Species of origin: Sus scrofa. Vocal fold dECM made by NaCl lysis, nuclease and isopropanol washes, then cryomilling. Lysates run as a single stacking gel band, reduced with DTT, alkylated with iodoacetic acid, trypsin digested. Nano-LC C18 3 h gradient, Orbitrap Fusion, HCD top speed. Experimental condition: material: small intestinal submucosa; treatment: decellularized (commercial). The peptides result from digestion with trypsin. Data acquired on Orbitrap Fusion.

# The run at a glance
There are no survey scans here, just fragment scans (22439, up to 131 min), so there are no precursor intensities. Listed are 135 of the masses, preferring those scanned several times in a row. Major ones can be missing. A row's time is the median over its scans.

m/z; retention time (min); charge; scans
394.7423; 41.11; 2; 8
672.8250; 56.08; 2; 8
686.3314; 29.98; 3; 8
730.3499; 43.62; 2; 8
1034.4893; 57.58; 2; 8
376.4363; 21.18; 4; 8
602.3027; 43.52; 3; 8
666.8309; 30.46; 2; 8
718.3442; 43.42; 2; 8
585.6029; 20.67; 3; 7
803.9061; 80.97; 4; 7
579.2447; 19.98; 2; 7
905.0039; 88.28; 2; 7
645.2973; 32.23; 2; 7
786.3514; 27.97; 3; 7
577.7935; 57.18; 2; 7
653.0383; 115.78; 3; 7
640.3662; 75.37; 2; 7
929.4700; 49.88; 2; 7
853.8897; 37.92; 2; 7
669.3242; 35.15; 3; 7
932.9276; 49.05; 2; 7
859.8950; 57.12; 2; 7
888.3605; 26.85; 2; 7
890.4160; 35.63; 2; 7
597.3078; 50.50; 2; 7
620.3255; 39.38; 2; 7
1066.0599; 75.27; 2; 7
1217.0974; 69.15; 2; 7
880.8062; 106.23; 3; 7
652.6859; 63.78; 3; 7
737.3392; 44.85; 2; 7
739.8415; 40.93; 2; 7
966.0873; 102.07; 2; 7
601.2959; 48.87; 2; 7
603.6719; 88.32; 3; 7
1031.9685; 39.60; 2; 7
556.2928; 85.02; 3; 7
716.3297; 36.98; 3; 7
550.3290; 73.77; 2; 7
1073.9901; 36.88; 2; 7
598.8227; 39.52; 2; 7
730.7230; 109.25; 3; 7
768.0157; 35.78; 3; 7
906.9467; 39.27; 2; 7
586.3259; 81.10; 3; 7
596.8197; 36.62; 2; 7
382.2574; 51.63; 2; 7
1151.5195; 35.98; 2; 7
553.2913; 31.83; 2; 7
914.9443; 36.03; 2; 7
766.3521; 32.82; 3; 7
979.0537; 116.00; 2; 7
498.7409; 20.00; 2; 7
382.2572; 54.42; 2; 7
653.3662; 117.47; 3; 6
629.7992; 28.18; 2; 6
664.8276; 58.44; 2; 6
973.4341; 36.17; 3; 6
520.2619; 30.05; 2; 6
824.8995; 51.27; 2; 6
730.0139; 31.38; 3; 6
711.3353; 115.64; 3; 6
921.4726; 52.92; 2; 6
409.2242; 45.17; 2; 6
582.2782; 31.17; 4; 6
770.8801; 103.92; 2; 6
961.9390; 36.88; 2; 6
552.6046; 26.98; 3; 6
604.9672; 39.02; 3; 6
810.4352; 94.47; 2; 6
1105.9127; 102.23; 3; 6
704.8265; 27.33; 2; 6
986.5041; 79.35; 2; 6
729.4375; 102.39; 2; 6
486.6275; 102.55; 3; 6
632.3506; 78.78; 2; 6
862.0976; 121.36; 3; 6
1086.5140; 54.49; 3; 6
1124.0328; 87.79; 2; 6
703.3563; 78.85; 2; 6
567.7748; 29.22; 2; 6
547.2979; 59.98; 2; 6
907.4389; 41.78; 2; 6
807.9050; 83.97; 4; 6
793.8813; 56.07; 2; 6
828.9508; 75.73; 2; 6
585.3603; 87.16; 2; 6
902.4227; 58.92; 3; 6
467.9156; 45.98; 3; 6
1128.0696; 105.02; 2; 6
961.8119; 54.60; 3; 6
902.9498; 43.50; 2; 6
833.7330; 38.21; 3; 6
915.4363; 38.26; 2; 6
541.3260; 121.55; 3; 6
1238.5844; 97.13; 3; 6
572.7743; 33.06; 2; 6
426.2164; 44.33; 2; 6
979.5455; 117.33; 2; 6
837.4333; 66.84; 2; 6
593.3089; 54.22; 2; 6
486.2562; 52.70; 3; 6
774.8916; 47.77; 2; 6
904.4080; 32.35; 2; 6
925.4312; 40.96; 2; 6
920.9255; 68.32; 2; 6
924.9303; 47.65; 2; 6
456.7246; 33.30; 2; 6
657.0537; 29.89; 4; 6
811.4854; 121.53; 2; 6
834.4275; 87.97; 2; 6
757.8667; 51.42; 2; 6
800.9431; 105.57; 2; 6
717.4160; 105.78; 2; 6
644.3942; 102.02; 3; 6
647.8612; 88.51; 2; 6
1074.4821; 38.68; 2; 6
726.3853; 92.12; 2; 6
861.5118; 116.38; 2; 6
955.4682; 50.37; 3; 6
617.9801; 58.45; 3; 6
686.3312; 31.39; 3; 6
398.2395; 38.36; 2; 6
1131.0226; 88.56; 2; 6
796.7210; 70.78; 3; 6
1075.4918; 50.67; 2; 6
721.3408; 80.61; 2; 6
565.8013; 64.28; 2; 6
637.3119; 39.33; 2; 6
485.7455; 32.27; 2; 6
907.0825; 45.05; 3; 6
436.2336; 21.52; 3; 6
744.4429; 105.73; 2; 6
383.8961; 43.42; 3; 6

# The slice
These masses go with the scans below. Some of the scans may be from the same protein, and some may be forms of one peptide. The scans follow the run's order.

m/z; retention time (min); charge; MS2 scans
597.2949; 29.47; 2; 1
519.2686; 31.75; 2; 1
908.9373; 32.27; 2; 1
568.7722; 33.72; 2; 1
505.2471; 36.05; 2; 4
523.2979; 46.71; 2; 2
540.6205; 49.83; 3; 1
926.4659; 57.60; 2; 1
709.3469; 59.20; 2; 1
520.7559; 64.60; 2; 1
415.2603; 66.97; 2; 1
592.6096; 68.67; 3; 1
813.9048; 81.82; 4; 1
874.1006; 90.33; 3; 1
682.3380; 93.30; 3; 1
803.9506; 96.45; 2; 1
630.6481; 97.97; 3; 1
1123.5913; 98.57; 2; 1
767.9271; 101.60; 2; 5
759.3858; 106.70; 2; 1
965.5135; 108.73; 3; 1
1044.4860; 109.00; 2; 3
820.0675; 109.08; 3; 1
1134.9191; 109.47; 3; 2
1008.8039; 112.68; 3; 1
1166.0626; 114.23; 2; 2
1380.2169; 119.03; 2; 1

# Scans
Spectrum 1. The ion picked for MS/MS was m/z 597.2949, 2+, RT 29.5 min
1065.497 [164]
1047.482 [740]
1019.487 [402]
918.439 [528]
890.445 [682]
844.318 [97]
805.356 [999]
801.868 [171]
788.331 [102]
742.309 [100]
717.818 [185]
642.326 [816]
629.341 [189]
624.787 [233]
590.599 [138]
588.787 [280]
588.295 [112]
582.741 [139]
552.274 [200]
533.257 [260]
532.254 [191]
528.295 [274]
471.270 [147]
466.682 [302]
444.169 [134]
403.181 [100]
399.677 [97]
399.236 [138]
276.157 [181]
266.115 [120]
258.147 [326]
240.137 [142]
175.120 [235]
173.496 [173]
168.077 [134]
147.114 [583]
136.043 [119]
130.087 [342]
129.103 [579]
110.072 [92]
Suggested sequence: RIEQDM(+31.99)LEK (90%)
Fragment annotation:
147.11: y1
276.16: y2
552.27: y4
399.24: b3
642.33: b5
805.36: b6
403.18: b6++
918.44: b7
1047.48: b8
129.10: y1-H2O
130.09: y1-NH3
258.15: y2-H2O
788.33: b6-NH3
890.45: a7
1019.49: a8
588.30: p-H2O++
588.79: p-NH3++

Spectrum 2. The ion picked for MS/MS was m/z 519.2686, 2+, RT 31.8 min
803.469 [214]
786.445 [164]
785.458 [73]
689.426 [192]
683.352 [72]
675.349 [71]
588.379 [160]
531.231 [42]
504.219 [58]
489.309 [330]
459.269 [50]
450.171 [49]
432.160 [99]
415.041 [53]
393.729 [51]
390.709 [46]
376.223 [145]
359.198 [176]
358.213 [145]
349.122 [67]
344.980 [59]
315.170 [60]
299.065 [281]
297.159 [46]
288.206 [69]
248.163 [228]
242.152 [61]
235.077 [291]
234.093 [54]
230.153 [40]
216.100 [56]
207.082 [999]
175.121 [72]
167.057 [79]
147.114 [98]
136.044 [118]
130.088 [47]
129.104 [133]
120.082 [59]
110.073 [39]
Suggested sequence: M(+31.99)ANTVIQTK (90%)
Fragment annotation:
147.11: y1
248.16: y2
376.22: y3
489.31: y4
588.38: y5
689.43: y6
803.47: y7
235.08: b2
349.12: b3
450.17: b4
129.10: y1-H2O
130.09: y1-NH3
230.15: y2-H2O
358.21: y3-H2O
359.20: y3-NH3
785.46: y7-H2O
786.45: y7-NH3
393.73: y7-NH3++
432.16: b4-H2O
531.23: b5-H2O
136.04: a1
207.08: a2
216.10: NT internal
242.15: IQ internal
297.16: NTV-H2O internal
315.17: NTV internal

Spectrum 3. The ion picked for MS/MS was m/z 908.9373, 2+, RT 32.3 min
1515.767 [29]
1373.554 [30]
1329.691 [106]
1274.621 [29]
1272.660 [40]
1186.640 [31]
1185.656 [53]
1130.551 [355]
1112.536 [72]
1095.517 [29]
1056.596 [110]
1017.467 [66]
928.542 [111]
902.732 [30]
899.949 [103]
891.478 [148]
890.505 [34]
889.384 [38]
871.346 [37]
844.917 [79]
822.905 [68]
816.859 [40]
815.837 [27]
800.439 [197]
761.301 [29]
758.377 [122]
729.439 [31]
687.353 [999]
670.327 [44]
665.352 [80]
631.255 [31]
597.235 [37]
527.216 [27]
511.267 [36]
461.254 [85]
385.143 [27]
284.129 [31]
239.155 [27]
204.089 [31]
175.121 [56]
Suggested sequence: ATEGEGSEQKIPEATNR (99%)
Fragment annotation:
175.12: y1
461.25: y4
687.35: y6
800.44: y7
928.54: y8
1056.60: y9
1185.66: y10
1272.66: y11
1329.69: y12
665.35: y12++
1515.77: y14
758.38: y14++
822.91: y15++
761.30: b8
1017.47: b10
1130.55: b11
670.33: y6-NH3
284.13: b3-H2O
527.22: b6-H2O
871.35: b9-H2O
1112.54: b11-H2O
899.95: p-H2O++

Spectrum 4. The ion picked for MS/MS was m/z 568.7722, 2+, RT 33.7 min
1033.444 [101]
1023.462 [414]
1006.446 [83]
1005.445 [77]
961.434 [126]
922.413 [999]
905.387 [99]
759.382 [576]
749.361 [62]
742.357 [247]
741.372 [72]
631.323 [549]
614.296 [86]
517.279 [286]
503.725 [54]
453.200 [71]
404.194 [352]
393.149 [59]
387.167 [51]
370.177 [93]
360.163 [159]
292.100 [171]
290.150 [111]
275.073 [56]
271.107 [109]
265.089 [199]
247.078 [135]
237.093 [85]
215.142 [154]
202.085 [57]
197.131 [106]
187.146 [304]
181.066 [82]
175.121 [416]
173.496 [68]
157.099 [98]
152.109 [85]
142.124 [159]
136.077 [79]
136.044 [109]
Suggested sequence: LTM(+31.99)QNLNDR (60%); else ITM(+31.99)QNLNDR (30%)
The I/L forms fit the peaks equally well.
Fragment annotation (first sequence):
175.12: y1
290.15: y2
404.19: y3
517.28: y4
631.32: y5
759.38: y6
922.41: y7
1023.46: y8
215.14: b2
387.17: y3-NH3
614.30: y5-NH3
741.37: y6-H2O
742.36: y6-NH3
905.39: y7-NH3
453.20: y7-NH3++
1005.45: y8-H2O
1006.45: y8-NH3
503.73: y8-NH3++
197.13: b2-H2O
360.16: b3-H2O
187.15: a2
237.09: TM(+31.99)-CO internal
247.08: TM(+31.99)-H2O internal
265.09: TM(+31.99) internal
292.10: M(+31.99)Q internal
393.15: TM(+31.99)Q internal

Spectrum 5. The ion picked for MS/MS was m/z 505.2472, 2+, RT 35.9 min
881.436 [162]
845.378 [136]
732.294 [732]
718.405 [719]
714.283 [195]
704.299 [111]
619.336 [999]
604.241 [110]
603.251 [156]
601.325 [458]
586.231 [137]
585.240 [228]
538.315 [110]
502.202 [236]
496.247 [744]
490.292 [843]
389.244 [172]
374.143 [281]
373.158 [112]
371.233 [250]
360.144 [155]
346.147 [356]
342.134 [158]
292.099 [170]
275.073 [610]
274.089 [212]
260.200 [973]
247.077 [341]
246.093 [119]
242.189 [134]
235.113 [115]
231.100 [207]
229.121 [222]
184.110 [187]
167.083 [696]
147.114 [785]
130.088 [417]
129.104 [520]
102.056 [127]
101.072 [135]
Suggested sequence: QM(+31.99)VETELK (90%)
Fragment annotation:
147.11: y1
260.20: y2
389.24: y3
490.29: y4
619.34: y5
718.41: y6
881.44: y7
292.10: b2
129.10: y1-H2O
130.09: y1-NH3
242.19: y2-H2O
371.23: y3-H2O
601.33: y5-H2O
274.09: b2-H2O
275.07: b2-NH3
373.16: b3-H2O
374.14: b3-NH3
502.20: b4-H2O
603.25: b5-H2O
604.24: b5-NH3
732.29: b6-H2O
845.38: b7-H2O
101.07: a1
496.25: p-H2O++
229.12: VE internal
231.10: ET internal
342.13: ETE-H2O internal
360.14: ETE internal
102.06: immonium E

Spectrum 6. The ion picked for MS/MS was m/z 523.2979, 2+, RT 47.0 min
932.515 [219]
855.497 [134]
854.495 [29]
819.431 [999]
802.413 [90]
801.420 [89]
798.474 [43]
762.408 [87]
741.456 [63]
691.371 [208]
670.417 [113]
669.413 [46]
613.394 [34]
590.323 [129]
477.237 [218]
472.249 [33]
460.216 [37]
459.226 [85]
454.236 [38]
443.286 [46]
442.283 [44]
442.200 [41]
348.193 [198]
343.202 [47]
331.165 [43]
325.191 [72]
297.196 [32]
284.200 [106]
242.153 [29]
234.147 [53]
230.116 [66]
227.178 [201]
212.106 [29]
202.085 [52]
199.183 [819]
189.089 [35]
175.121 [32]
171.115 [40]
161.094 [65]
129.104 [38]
Suggested sequence: ILGATIENSK (99%)
Fragment annotation:
234.15: y2
348.19: y3
477.24: y4
590.32: y5
691.37: y6
762.41: y7
819.43: y8
932.52: y9
227.18: b2
284.20: b3
129.10: y1-H2O
331.17: y3-NH3
459.23: y4-H2O
801.42: y8-H2O
199.18: a2
171.12: LG internal
202.09: NS internal
212.11: GAT-H2O internal
230.12: GAT internal
242.15: LGA internal
343.20: LGAT internal

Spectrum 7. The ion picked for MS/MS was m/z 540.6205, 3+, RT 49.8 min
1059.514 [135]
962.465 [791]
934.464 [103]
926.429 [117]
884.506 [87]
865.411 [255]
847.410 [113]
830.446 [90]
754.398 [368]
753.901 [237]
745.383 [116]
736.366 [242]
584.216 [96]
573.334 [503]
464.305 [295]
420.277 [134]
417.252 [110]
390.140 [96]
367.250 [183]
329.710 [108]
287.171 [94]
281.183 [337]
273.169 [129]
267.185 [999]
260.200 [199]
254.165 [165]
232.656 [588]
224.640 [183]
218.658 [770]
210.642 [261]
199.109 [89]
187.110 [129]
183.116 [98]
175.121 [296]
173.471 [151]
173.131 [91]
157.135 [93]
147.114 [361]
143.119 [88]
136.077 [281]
Suggested sequence: LPRPPPPEM(+31.99)PESLK (90%)
Fragment annotation:
147.11: y1
260.20: y2
573.33: y5
287.17: y5++
736.37: y6
865.41: y7
962.47: y8
1059.51: y9
753.90: y13++
367.25: b3
464.31: b4
232.66: b4++
281.18: b5++
329.71: b6++
884.51: b8
745.38: y13-NH3++
175.12: b3-H2O++
254.17: PR internal
390.14: PEM(+31.99) internal
754.40: y13++ isotope

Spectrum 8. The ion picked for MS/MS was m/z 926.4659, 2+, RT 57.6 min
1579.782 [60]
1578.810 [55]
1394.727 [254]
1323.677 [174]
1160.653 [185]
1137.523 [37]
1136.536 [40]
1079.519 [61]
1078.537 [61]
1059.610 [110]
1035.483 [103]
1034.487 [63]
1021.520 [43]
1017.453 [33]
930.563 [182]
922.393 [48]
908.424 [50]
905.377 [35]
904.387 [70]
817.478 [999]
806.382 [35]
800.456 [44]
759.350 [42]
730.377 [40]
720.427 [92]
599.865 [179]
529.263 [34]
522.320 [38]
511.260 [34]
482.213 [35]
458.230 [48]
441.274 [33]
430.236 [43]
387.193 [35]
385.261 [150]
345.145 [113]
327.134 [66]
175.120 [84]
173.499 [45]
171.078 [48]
Suggested sequence: AASDIAM(+31.99)TELPPTHPIR (90%)
Fragment annotation:
175.12: y1
385.26: y3
522.32: y4
720.43: y6
817.48: y7
930.56: y8
1059.61: y9
1160.65: y10
1323.68: y11
1394.73: y12
345.15: b4
458.23: b5
529.26: b6
922.39: b9
1035.48: b10
800.46: y7-NH3
327.13: b4-H2O
511.26: b6-H2O
904.39: b9-H2O
1017.45: b10-H2O
430.24: a5
387.19: ASDI internal

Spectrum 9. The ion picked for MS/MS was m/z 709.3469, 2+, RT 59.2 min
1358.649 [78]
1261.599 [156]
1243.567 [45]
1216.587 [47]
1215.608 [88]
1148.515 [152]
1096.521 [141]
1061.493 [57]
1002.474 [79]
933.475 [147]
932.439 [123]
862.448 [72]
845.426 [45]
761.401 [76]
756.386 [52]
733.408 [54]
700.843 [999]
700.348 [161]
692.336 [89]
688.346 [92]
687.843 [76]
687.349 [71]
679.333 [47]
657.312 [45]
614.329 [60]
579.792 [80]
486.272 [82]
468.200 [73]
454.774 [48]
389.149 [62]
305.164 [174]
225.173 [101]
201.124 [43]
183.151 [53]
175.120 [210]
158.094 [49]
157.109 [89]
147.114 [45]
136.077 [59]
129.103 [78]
Suggested sequence: RISEQFTAM(+31.99)FR (90%)
Fragment annotation:
175.12: y1
657.31: y5
932.44: y7
1061.49: y8
1148.52: y9
1261.60: y10
486.27: b4
614.33: b5
761.40: b6
862.45: b7
1096.52: b9
157.11: y1-H2O
158.09: y1-NH3
305.16: y2-NH3
468.20: y3-NH3
845.43: b7-NH3
733.41: a6
700.35: p-H2O++
700.84: p-NH3++
201.12: IS internal

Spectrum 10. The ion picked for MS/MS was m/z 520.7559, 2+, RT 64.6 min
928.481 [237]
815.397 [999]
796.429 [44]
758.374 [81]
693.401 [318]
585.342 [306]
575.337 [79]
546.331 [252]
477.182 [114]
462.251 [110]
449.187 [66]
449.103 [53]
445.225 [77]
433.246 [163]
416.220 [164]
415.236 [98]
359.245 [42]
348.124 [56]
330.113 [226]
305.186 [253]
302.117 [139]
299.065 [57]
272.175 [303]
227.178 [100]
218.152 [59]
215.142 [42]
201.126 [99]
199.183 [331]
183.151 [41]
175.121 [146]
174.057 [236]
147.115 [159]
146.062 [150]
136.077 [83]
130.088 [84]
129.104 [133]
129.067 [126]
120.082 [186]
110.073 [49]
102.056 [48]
Suggested sequence: EW(+31.99)FLQSAK (90%)
Fragment annotation:
147.12: y1
218.15: y2
305.19: y3
433.25: y4
546.33: y5
693.40: y6
348.12: b2
129.10: y1-H2O
130.09: y1-NH3
201.13: y2-NH3
415.24: y4-H2O
416.22: y4-NH3
330.11: b2-H2O
477.18: b3-H2O
102.06: a1
120.08: immonium F

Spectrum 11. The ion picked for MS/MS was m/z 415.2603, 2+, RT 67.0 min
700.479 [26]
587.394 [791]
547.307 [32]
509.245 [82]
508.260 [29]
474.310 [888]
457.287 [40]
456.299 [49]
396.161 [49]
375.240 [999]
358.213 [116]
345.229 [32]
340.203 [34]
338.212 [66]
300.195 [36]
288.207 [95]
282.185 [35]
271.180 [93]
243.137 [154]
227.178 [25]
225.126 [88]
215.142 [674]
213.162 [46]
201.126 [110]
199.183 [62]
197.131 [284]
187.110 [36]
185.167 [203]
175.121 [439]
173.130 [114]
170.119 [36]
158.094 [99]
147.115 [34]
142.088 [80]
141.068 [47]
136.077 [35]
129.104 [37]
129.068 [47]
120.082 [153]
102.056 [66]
Suggested sequence: ELLVSLR (99%)
Fragment annotation:
175.12: y1
288.21: y2
375.24: y3
474.31: y4
587.39: y5
700.48: y6
243.14: b2
158.09: y1-NH3
271.18: y2-NH3
358.21: y3-NH3
456.30: y4-H2O
457.29: y4-NH3
225.13: b2-H2O
338.21: b3-H2O
102.06: a1
215.14: a2
173.13: SL-CO internal
185.17: LV-CO internal
187.11: VS internal
199.18: LL-CO internal
201.13: SL internal
213.16: LV internal
227.18: LL internal
282.19: LVS-H2O internal
300.20: LVS internal

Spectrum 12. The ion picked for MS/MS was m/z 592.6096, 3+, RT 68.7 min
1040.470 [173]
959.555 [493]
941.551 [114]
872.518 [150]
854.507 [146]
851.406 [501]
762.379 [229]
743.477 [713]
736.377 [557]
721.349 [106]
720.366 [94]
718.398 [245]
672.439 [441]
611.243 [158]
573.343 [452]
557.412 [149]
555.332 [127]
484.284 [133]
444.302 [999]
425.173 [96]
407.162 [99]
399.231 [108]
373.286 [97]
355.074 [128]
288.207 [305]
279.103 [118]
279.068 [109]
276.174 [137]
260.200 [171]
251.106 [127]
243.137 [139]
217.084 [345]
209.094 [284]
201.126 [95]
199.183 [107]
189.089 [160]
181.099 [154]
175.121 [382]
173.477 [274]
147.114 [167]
Suggested sequence: FKLEEDYDM(+31.99)EGVLR (90%)
Fragment annotation:
175.12: y1
288.21: y2
444.30: y4
573.34: y5
736.38: y6
851.41: y7
276.17: b2
762.38: b6
1040.47: b8
555.33: y5-H2O
243.14: LE internal
251.11: DY-CO internal
279.07: DM(+31.99) internal
279.10: DY internal
399.23: EGVL internal

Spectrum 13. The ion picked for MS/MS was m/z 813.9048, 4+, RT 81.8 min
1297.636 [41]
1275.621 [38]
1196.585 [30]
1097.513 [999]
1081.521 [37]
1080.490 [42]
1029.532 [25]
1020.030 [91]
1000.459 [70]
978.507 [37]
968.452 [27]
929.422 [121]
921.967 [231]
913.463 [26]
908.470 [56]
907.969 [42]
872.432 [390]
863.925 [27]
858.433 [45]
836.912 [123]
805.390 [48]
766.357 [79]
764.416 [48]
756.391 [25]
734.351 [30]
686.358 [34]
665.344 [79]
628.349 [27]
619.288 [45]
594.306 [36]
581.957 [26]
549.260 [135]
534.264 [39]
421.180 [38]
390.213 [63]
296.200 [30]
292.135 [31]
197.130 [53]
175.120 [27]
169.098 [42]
Suggested sequence: M(+15.99)KETAEAFLGYTVTNAVITVPAYFNDSQR (90%)
Fragment annotation:
175.12: y1
390.21: y3
619.29: y5
766.36: y6
929.42: y7
1000.46: y8
1097.51: y9
549.26: y9++
1196.59: y10
1297.64: y11
836.91: b15++
872.43: b16++
921.97: b17++
978.51: b18++
1080.49: y9-NH3
863.93: b16-NH3++
1020.03: b19-H2O++
169.10: PA internal
197.13: VP internal

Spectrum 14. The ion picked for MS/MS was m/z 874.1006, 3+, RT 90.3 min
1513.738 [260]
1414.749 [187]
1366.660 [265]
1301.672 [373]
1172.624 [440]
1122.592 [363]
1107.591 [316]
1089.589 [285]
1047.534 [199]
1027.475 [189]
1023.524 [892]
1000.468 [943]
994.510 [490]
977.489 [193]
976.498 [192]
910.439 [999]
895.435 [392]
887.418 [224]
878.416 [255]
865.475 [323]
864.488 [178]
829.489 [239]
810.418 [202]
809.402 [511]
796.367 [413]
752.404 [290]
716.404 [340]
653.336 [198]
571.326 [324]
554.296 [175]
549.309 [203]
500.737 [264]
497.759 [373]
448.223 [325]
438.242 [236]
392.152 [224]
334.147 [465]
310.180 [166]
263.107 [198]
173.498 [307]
Suggested sequence: QNPPTSGNVVIFDEVITNQEGAYK (90%)
Fragment annotation:
310.18: y2
438.24: y4
910.44: y8
1023.52: y9
1122.59: y10
1366.66: y12
1513.74: y13
796.37: b8
895.44: b9
994.51: b10
1107.59: b11
878.42: b9-NH3
976.50: b10-H2O
977.49: b10-NH3
1089.59: b11-H2O
263.11: FD internal
392.15: FDE internal

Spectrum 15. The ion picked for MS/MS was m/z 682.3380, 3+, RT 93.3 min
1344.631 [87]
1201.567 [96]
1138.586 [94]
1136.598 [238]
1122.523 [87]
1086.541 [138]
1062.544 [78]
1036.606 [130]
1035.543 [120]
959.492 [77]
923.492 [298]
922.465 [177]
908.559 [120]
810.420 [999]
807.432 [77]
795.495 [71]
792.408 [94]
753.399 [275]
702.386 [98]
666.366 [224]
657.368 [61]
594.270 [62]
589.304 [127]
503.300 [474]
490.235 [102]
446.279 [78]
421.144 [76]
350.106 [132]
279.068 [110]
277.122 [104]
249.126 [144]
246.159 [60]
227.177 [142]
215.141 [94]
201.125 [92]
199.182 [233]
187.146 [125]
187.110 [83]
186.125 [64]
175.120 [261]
Suggested sequence: FEGGVVIAADM(+31.99)LGSYGSLAR (90%)
Fragment annotation:
175.12: y1
246.16: y2
446.28: y4
503.30: y5
666.37: y6
753.40: y7
810.42: y8
1086.54: y10
1201.57: y11
277.12: b2
490.24: b5
589.30: b6
702.39: b7
959.49: b10
1122.52: b11
792.41: y8-H2O
249.13: a2
201.13: SL internal
279.07: DM(+31.99) internal
350.11: ADM(+31.99) internal
421.14: AADM(+31.99) internal

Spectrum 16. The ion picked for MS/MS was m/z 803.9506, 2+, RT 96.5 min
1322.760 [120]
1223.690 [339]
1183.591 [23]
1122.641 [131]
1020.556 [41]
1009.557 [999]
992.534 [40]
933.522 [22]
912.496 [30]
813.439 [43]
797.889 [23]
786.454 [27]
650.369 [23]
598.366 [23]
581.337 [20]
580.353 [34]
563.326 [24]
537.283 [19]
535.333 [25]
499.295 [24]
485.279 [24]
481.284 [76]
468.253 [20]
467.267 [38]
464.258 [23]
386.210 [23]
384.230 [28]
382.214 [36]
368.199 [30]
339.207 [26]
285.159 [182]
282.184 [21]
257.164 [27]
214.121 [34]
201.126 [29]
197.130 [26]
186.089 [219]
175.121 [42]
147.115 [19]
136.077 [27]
Suggested sequence: ANVVTLPVYLNFTR (99%)
Fragment annotation:
175.12: y1
537.28: y4
650.37: y5
813.44: y6
912.50: y7
1009.56: y8
1122.64: y9
1223.69: y10
1322.76: y11
186.09: b2
285.16: b3
384.23: b4
485.28: b5
598.37: b6
992.53: y8-NH3
467.27: b5-H2O
468.25: b5-NH3
580.35: b6-H2O
581.34: b6-NH3
257.16: a3
197.13: PV internal
201.13: VT internal
214.12: NV internal
136.08: immonium Y

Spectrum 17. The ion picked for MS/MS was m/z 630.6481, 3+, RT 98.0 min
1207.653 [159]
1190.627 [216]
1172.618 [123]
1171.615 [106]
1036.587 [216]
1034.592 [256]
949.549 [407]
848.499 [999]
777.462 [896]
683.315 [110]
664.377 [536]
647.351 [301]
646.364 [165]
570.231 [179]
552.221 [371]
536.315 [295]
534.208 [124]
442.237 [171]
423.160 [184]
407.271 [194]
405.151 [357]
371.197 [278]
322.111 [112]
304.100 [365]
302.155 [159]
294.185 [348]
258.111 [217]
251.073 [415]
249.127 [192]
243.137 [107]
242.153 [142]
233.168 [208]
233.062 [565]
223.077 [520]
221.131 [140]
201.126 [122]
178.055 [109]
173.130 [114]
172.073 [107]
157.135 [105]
Suggested sequence: M(+15.99)SSTFIGNSTAIQELFK (99%)
Fragment annotation:
294.19: y2
407.27: y3
536.32: y4
664.38: y5
777.46: y6
848.50: y7
949.55: y8
1036.59: y9
1207.65: y11
322.11: b3
423.16: b4
570.23: b5
683.32: b6
646.36: y5-H2O
647.35: y5-NH3
1190.63: y11-NH3
258.11: b3-CH4SO
304.10: b3-H2O
405.15: b4-H2O
552.22: b5-H2O
172.07: GN internal
221.13: TF-CO internal
242.15: IQ internal
243.14: EL internal
249.13: TF internal
371.20: IQE internal
442.24: AIQE internal

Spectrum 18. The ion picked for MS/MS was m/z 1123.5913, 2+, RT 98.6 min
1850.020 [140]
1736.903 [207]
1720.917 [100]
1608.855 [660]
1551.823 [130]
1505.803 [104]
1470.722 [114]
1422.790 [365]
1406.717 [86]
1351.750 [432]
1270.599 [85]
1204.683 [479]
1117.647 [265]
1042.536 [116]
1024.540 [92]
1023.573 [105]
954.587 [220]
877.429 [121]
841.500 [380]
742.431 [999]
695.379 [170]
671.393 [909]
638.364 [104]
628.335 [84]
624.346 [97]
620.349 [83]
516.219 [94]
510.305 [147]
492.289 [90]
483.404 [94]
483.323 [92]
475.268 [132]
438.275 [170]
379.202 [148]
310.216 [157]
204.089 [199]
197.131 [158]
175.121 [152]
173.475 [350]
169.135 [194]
Suggested sequence: EAPVLQGEAFSYLVAPVGGSVR (99%)
Fragment annotation:
175.12: y1
475.27: y5
671.39: y7
742.43: y8
841.50: y9
954.59: y10
1117.65: y11
1204.68: y12
1351.75: y13
1422.79: y14
1551.82: y15
1608.86: y16
1736.90: y17
1850.02: y18
1023.57: y20++
510.31: b5
638.36: b6
695.38: b7
1042.54: b10
379.20: b4-H2O
492.29: b5-H2O
620.35: b6-H2O
169.14: PV-CO internal
197.13: PV internal
310.22: PVL internal
438.28: PVLQ internal
624.35: PVLQGE internal

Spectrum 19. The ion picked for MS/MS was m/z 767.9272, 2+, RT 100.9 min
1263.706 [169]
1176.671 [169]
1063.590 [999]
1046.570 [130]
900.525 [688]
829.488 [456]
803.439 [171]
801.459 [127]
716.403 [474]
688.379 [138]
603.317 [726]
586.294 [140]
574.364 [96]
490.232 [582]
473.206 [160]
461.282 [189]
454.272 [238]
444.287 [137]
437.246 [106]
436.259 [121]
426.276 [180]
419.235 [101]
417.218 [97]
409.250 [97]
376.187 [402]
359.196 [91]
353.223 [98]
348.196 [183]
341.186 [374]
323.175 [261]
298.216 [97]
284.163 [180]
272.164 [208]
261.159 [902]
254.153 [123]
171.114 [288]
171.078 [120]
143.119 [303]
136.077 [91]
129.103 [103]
Suggested sequence: EKTLPFQSLESKK (40%)
Fragment annotation:
1063.59: y9
1176.67: y10
359.20: b3
716.40: b6
129.10: y1-H2O
801.46: y7-H2O
1046.57: y9-NH3
341.19: b3-H2O
454.27: b4-H2O

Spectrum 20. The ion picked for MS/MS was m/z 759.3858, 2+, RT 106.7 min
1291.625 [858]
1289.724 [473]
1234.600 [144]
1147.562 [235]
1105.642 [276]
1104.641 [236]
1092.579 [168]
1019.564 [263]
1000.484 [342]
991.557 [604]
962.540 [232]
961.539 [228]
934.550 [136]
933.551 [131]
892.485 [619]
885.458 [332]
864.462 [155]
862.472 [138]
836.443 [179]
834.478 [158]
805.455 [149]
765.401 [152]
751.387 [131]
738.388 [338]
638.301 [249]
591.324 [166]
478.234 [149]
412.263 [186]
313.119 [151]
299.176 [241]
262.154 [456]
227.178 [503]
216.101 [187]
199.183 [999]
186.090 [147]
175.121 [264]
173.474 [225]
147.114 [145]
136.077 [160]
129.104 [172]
Suggested sequence: LLGSFDFFITDSR (99%)
Fragment annotation:
175.12: y1
262.15: y2
478.23: y4
591.32: y5
738.39: y6
885.46: y7
1000.48: y8
1147.56: y9
1234.60: y10
227.18: b2
199.18: a2

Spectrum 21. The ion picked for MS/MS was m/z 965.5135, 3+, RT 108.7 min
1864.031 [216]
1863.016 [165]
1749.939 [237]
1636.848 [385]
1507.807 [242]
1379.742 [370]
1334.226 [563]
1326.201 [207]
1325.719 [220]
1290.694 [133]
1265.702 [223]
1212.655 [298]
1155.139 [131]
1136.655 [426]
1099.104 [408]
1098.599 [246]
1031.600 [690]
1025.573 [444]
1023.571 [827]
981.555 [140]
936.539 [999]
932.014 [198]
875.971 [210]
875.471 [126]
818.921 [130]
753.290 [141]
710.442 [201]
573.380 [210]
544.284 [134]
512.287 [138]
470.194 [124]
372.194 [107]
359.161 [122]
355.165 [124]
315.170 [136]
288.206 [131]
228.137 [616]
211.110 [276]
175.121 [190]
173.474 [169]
Suggested sequence: VQSGVDLFSVLLEQNELSPEHTALLR (99%)
Fragment annotation:
175.12: y1
288.21: y2
573.38: y5
710.44: y6
936.54: y8
1023.57: y9
512.29: y9++
1136.66: y10
1265.70: y11
1379.74: y12
1507.81: y13
1636.85: y14
818.92: y14++
1749.94: y15
875.47: y15++
1863.02: y16
932.01: y16++
981.56: y17++
1098.60: y19++
1155.14: y20++
1212.66: y21++
1290.69: y23++
1334.23: y24++
228.14: b2
315.17: b3
372.19: b4
1325.72: y24-NH3++
211.11: b2-NH3
355.17: b4-NH3
359.16: SGVD internal
875.97: y15++ isotope
1099.10: y19++ isotope
1864.03: y16 isotope

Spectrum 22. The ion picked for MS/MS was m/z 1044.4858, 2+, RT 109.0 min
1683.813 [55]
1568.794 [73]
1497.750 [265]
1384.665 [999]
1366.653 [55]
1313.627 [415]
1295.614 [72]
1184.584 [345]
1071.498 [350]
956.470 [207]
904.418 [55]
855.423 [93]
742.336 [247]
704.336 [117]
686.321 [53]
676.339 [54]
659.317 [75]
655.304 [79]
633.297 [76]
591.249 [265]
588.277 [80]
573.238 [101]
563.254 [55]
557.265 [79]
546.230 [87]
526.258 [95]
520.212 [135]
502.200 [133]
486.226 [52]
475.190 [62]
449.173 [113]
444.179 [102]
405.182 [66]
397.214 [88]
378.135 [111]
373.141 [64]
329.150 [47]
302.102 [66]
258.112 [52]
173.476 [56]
Suggested sequence: AAFDDAIAELDTLSEESYK (99%)
Fragment annotation:
397.21: y3
526.26: y4
655.30: y5
742.34: y6
855.42: y7
956.47: y8
1071.50: y9
1184.58: y10
1313.63: y11
1384.67: y12
1497.75: y13
1568.79: y14
1683.81: y15
405.18: b4
520.21: b5
591.25: b6
704.34: b7
904.42: b9
1295.61: y11-H2O
1366.65: y12-H2O
502.20: b5-H2O
573.24: b6-H2O
686.32: b7-H2O
563.25: a6
676.34: a7
302.10: DDA internal
378.14: FDD internal
449.17: AFDD internal

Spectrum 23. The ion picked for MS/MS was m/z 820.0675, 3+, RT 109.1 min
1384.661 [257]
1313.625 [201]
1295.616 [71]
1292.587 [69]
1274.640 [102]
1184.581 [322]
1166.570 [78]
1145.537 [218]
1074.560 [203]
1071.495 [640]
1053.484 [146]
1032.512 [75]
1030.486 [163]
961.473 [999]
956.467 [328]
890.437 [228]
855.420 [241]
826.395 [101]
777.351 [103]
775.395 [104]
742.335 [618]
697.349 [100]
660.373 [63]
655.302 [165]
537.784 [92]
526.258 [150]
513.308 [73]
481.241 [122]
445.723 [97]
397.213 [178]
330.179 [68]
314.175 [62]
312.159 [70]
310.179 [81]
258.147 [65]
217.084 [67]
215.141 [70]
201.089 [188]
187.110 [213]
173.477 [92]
Against scan 22, this peptide measures about 370.22 Da heavier. The peaks in common include that scan's y5, y6, y7, y8, y9, y10, y11 and y12. Shifted by that mass: that scan's b5 to 890.44 (b8 here), b6 to 961.47 (b9 here), b7 to 1074.56 (b10 here), b9 to 1274.64 (b12 here).
Suggested sequence: LAK(+58.01)AAFDDAIAELDTLSEESYK (70%)
Fragment annotation:
310.18: y2
397.21: y3
526.26: y4
655.30: y5
742.34: y6
855.42: y7
956.47: y8
1071.50: y9
1184.58: y10
1313.63: y11
1384.66: y12
513.31: b5
660.37: b6
890.44: b8
445.72: b8++
961.47: b9
481.24: b9++
1074.56: b10
537.78: b10++
1274.64: b12
1053.48: y9-H2O
1166.57: y10-H2O
1295.62: y11-H2O
201.09: AE internal
215.14: TL internal
217.08: DT internal
258.15: AK(+58.01) internal
314.18: IAE internal

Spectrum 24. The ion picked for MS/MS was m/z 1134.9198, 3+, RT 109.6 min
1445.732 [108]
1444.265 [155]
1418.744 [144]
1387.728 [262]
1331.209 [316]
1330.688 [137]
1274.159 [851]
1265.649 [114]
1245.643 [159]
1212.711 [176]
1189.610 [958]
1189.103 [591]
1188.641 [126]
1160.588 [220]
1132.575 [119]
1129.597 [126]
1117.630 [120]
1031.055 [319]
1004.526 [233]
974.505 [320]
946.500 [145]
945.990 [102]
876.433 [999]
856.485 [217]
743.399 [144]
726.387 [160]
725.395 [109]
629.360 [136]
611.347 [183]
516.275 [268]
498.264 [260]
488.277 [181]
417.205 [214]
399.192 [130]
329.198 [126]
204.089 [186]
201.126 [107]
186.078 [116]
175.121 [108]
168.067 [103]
Suggested sequence: SITDVINIGIGGSDLGP(+15.99)LM(+15.99)VTEALKPYSAEGPR (70%)
Fragment annotation:
175.12: y1
329.20: y3
876.43: y8
1004.53: y9
1117.63: y10
1188.64: y11
1418.74: y13
945.99: y17++
974.51: y18++
1031.06: y19++
1160.59: y22++
1189.10: y23++
1245.64: y24++
1274.16: y25++
1330.69: y26++
1387.73: y27++
1444.27: y28++
201.13: b2
417.21: b4
516.28: b5
629.36: b6
743.40: b7
856.49: b8
1265.65: y25-NH3++
399.19: b4-H2O
498.26: b5-H2O
611.35: b6-H2O
725.40: b7-H2O
726.39: b7-NH3
488.28: a5
1189.61: y23++ isotope

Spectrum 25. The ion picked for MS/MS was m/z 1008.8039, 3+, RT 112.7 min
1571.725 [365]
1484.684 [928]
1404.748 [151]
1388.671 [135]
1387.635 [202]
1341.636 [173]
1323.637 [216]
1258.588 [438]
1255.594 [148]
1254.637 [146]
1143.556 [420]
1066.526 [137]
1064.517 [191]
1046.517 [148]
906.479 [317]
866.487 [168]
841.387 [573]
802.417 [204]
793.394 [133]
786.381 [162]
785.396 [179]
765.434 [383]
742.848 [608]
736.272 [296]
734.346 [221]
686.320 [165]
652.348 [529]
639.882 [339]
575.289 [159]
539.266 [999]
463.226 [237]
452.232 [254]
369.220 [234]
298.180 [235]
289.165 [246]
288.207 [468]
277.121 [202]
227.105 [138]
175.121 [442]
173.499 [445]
Suggested sequence: IAENFQVFDFELSPEDM(+31.99)NTLLSYNR (85%)
Fragment annotation:
175.12: y1
289.17: y2
452.23: y3
539.27: y4
652.35: y5
765.43: y6
866.49: y7
1143.56: y9
1258.59: y10
1387.64: y11
1484.68: y12
742.85: y12++
1571.73: y13
575.29: b5
802.42: b7
1064.52: b9
686.32: b6-NH3
785.40: b7-NH3
227.11: PE internal
277.12: FE internal
298.18: LSP internal

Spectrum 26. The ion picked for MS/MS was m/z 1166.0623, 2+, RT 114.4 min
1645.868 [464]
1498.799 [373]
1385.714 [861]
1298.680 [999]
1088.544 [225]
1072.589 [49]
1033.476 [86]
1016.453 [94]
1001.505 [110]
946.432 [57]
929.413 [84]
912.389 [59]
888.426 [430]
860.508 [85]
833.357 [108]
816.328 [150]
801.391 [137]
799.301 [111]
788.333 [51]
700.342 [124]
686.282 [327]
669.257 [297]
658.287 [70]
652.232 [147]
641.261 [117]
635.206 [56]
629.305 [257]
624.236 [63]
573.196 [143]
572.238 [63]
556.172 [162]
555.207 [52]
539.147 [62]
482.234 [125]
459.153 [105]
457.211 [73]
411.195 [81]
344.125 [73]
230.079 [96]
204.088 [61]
Suggested sequence: NDNDNIFLSPLSISTAFAM(+31.99)TK (90%)
Fragment annotation:
411.20: y3
482.23: y4
629.31: y5
700.34: y6
801.39: y7
888.43: y8
1001.51: y9
1088.54: y10
1298.68: y12
1385.71: y13
1498.80: y14
1645.87: y15
230.08: b2
344.13: b3
459.15: b4
573.20: b5
686.28: b6
833.36: b7
946.43: b8
1033.48: b9
556.17: b5-NH3
669.26: b6-NH3
816.33: b7-NH3
929.41: b8-NH3
1016.45: b9-NH3
658.29: a6
457.21: NDNI internal

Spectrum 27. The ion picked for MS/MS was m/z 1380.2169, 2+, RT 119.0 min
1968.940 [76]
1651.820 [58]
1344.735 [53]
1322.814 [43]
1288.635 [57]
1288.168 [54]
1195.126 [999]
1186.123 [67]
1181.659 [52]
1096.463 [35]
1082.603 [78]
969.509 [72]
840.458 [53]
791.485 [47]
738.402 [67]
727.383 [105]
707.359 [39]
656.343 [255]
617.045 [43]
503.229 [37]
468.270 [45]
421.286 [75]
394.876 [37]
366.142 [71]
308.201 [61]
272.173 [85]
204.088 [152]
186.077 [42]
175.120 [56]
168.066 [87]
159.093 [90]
Suggested sequence: LAWPPLLTTDSGYYVLELAPSAEPR (99%)
Fragment annotation:
175.12: y1
272.17: y2
656.34: y6
727.38: y7
840.46: y8
969.51: y9
1082.60: y10
1181.66: y11
1344.74: y12
1651.82: y15
1968.94: y18
1195.13: y22++
1288.17: y23++
468.27: b4
791.49: b7
1186.12: y22-H2O++
308.20: PPL internal
421.29: PPLL internal
159.09: immonium W

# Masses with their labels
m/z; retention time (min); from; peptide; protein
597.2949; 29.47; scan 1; RIEQDM(+31.99)LEK; NEXN
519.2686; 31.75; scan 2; M(+31.99)ANTVIQTK; ITIH2
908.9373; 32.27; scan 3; ATEGEGSEQKIPEATNR; Antithrombin-III (A0A8D1U2U1)
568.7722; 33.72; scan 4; LTM(+31.99)QNLNDR (I or L uncertain); Keratin, type I cytoskeletal 19 (A0A480NN13) (or a close relative)
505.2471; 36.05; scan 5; QM(+31.99)VETELK; YWHAE
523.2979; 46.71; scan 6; ILGATIENSK; Keratin, type I cytoskeletal 19 (A0A480NN13) (or a close relative)
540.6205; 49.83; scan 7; LPRPPPPEM(+31.99)PESLK; SLC25A3
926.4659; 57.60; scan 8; AASDIAM(+31.99)TELPPTHPIR; YWHAE
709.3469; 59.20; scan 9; RISEQFTAM(+31.99)FR; TUBB (or a close relative)
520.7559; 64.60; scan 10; EW(+31.99)FLQSAK; GPI
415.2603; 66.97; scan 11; ELLVSLR; FAS-associated death domain protein (A0A8D0Z555)
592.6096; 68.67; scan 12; FKLEEDYDM(+31.99)EGVLR; SERPINB6
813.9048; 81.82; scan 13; M(+15.99)KETAEAFLGYTVTNAVITVPAYFNDSQR; HSPA1L
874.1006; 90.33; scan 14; QNPPTSGNVVIFDEVITNQEGAYK; C1QA
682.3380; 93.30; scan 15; FEGGVVIAADM(+31.99)LGSYGSLAR; Proteasome subunit beta (A0A480NC04)
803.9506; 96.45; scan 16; ANVVTLPVYLNFTR; Cytoplasmic dynein 1 heavy chain 1 (A0A480ITF4)
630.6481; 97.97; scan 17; M(+15.99)SSTFIGNSTAIQELFK; a variant or close relative of TUBB
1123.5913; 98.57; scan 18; EAPVLQGEAFSYLVAPVGGSVR; Hemicentin-2 (A0A8D1UTX6)
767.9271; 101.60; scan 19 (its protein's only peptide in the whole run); EKTLPFQSLESKK (only a guess); Family with sequence similarity 111 member B (A0A4X1VIN6), if the peptide is right (rests on one peptide)
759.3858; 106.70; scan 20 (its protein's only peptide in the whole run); LLGSFDFFITDSR; Ribosomal L1 domain-containing protein 1 (A0A480UQ78) (rests on one peptide)
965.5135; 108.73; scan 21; VQSGVDLFSVLLEQNELSPEHTALLR; FAS-associated death domain protein (A0A8D0Z555)
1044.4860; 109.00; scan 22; AAFDDAIAELDTLSEESYK; YWHAE
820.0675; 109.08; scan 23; LAK(+58.01)AAFDDAIAELDTLSEESYK (uncertain); YWHAE, if the peptide is right
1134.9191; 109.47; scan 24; SITDVINIGIGGSDLGP(+15.99)LM(+15.99)VTEALKPYSAEGPR (uncertain); GPI, if the peptide is right
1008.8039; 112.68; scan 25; IAENFQVFDFELSPEDM(+31.99)NTLLSYNR; AKR1B1
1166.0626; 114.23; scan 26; NDNDNIFLSPLSISTAFAM(+31.99)TK; Antithrombin-III (A0A8D1U2U1)
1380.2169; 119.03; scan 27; LAWPPLLTTDSGYYVLELAPSAEPR; VWA1

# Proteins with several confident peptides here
- Scans 3 and 26: 2 peptides of Antithrombin-III (A0A8D1U2U1). These scans cover residues 72-88 and 113-133 of its 472 residues.
- Scans 4 and 6: 2 peptides of Keratin, type I cytoskeletal 19 (A0A480NN13). These scans cover residues 90-98 and 149-158 of its 408 residues.
- Scans 5, 8 and 22: 3 peptides of 14-3-3 protein epsilon (YWHAE, A0A8D0XST7). These scans cover residues 87-94, 154-170 and 197-215 of its 268 residues. Scan 23 may belong here too.
- Scans 9 and 17: 2 peptides of Tubulin beta chain (TUBB, Q767L7) or of its close relatives.
- Scans 11 and 21: 2 peptides of FAS-associated death domain protein (A0A8D0Z555). These scans cover residues 39-71 of its 218 residues.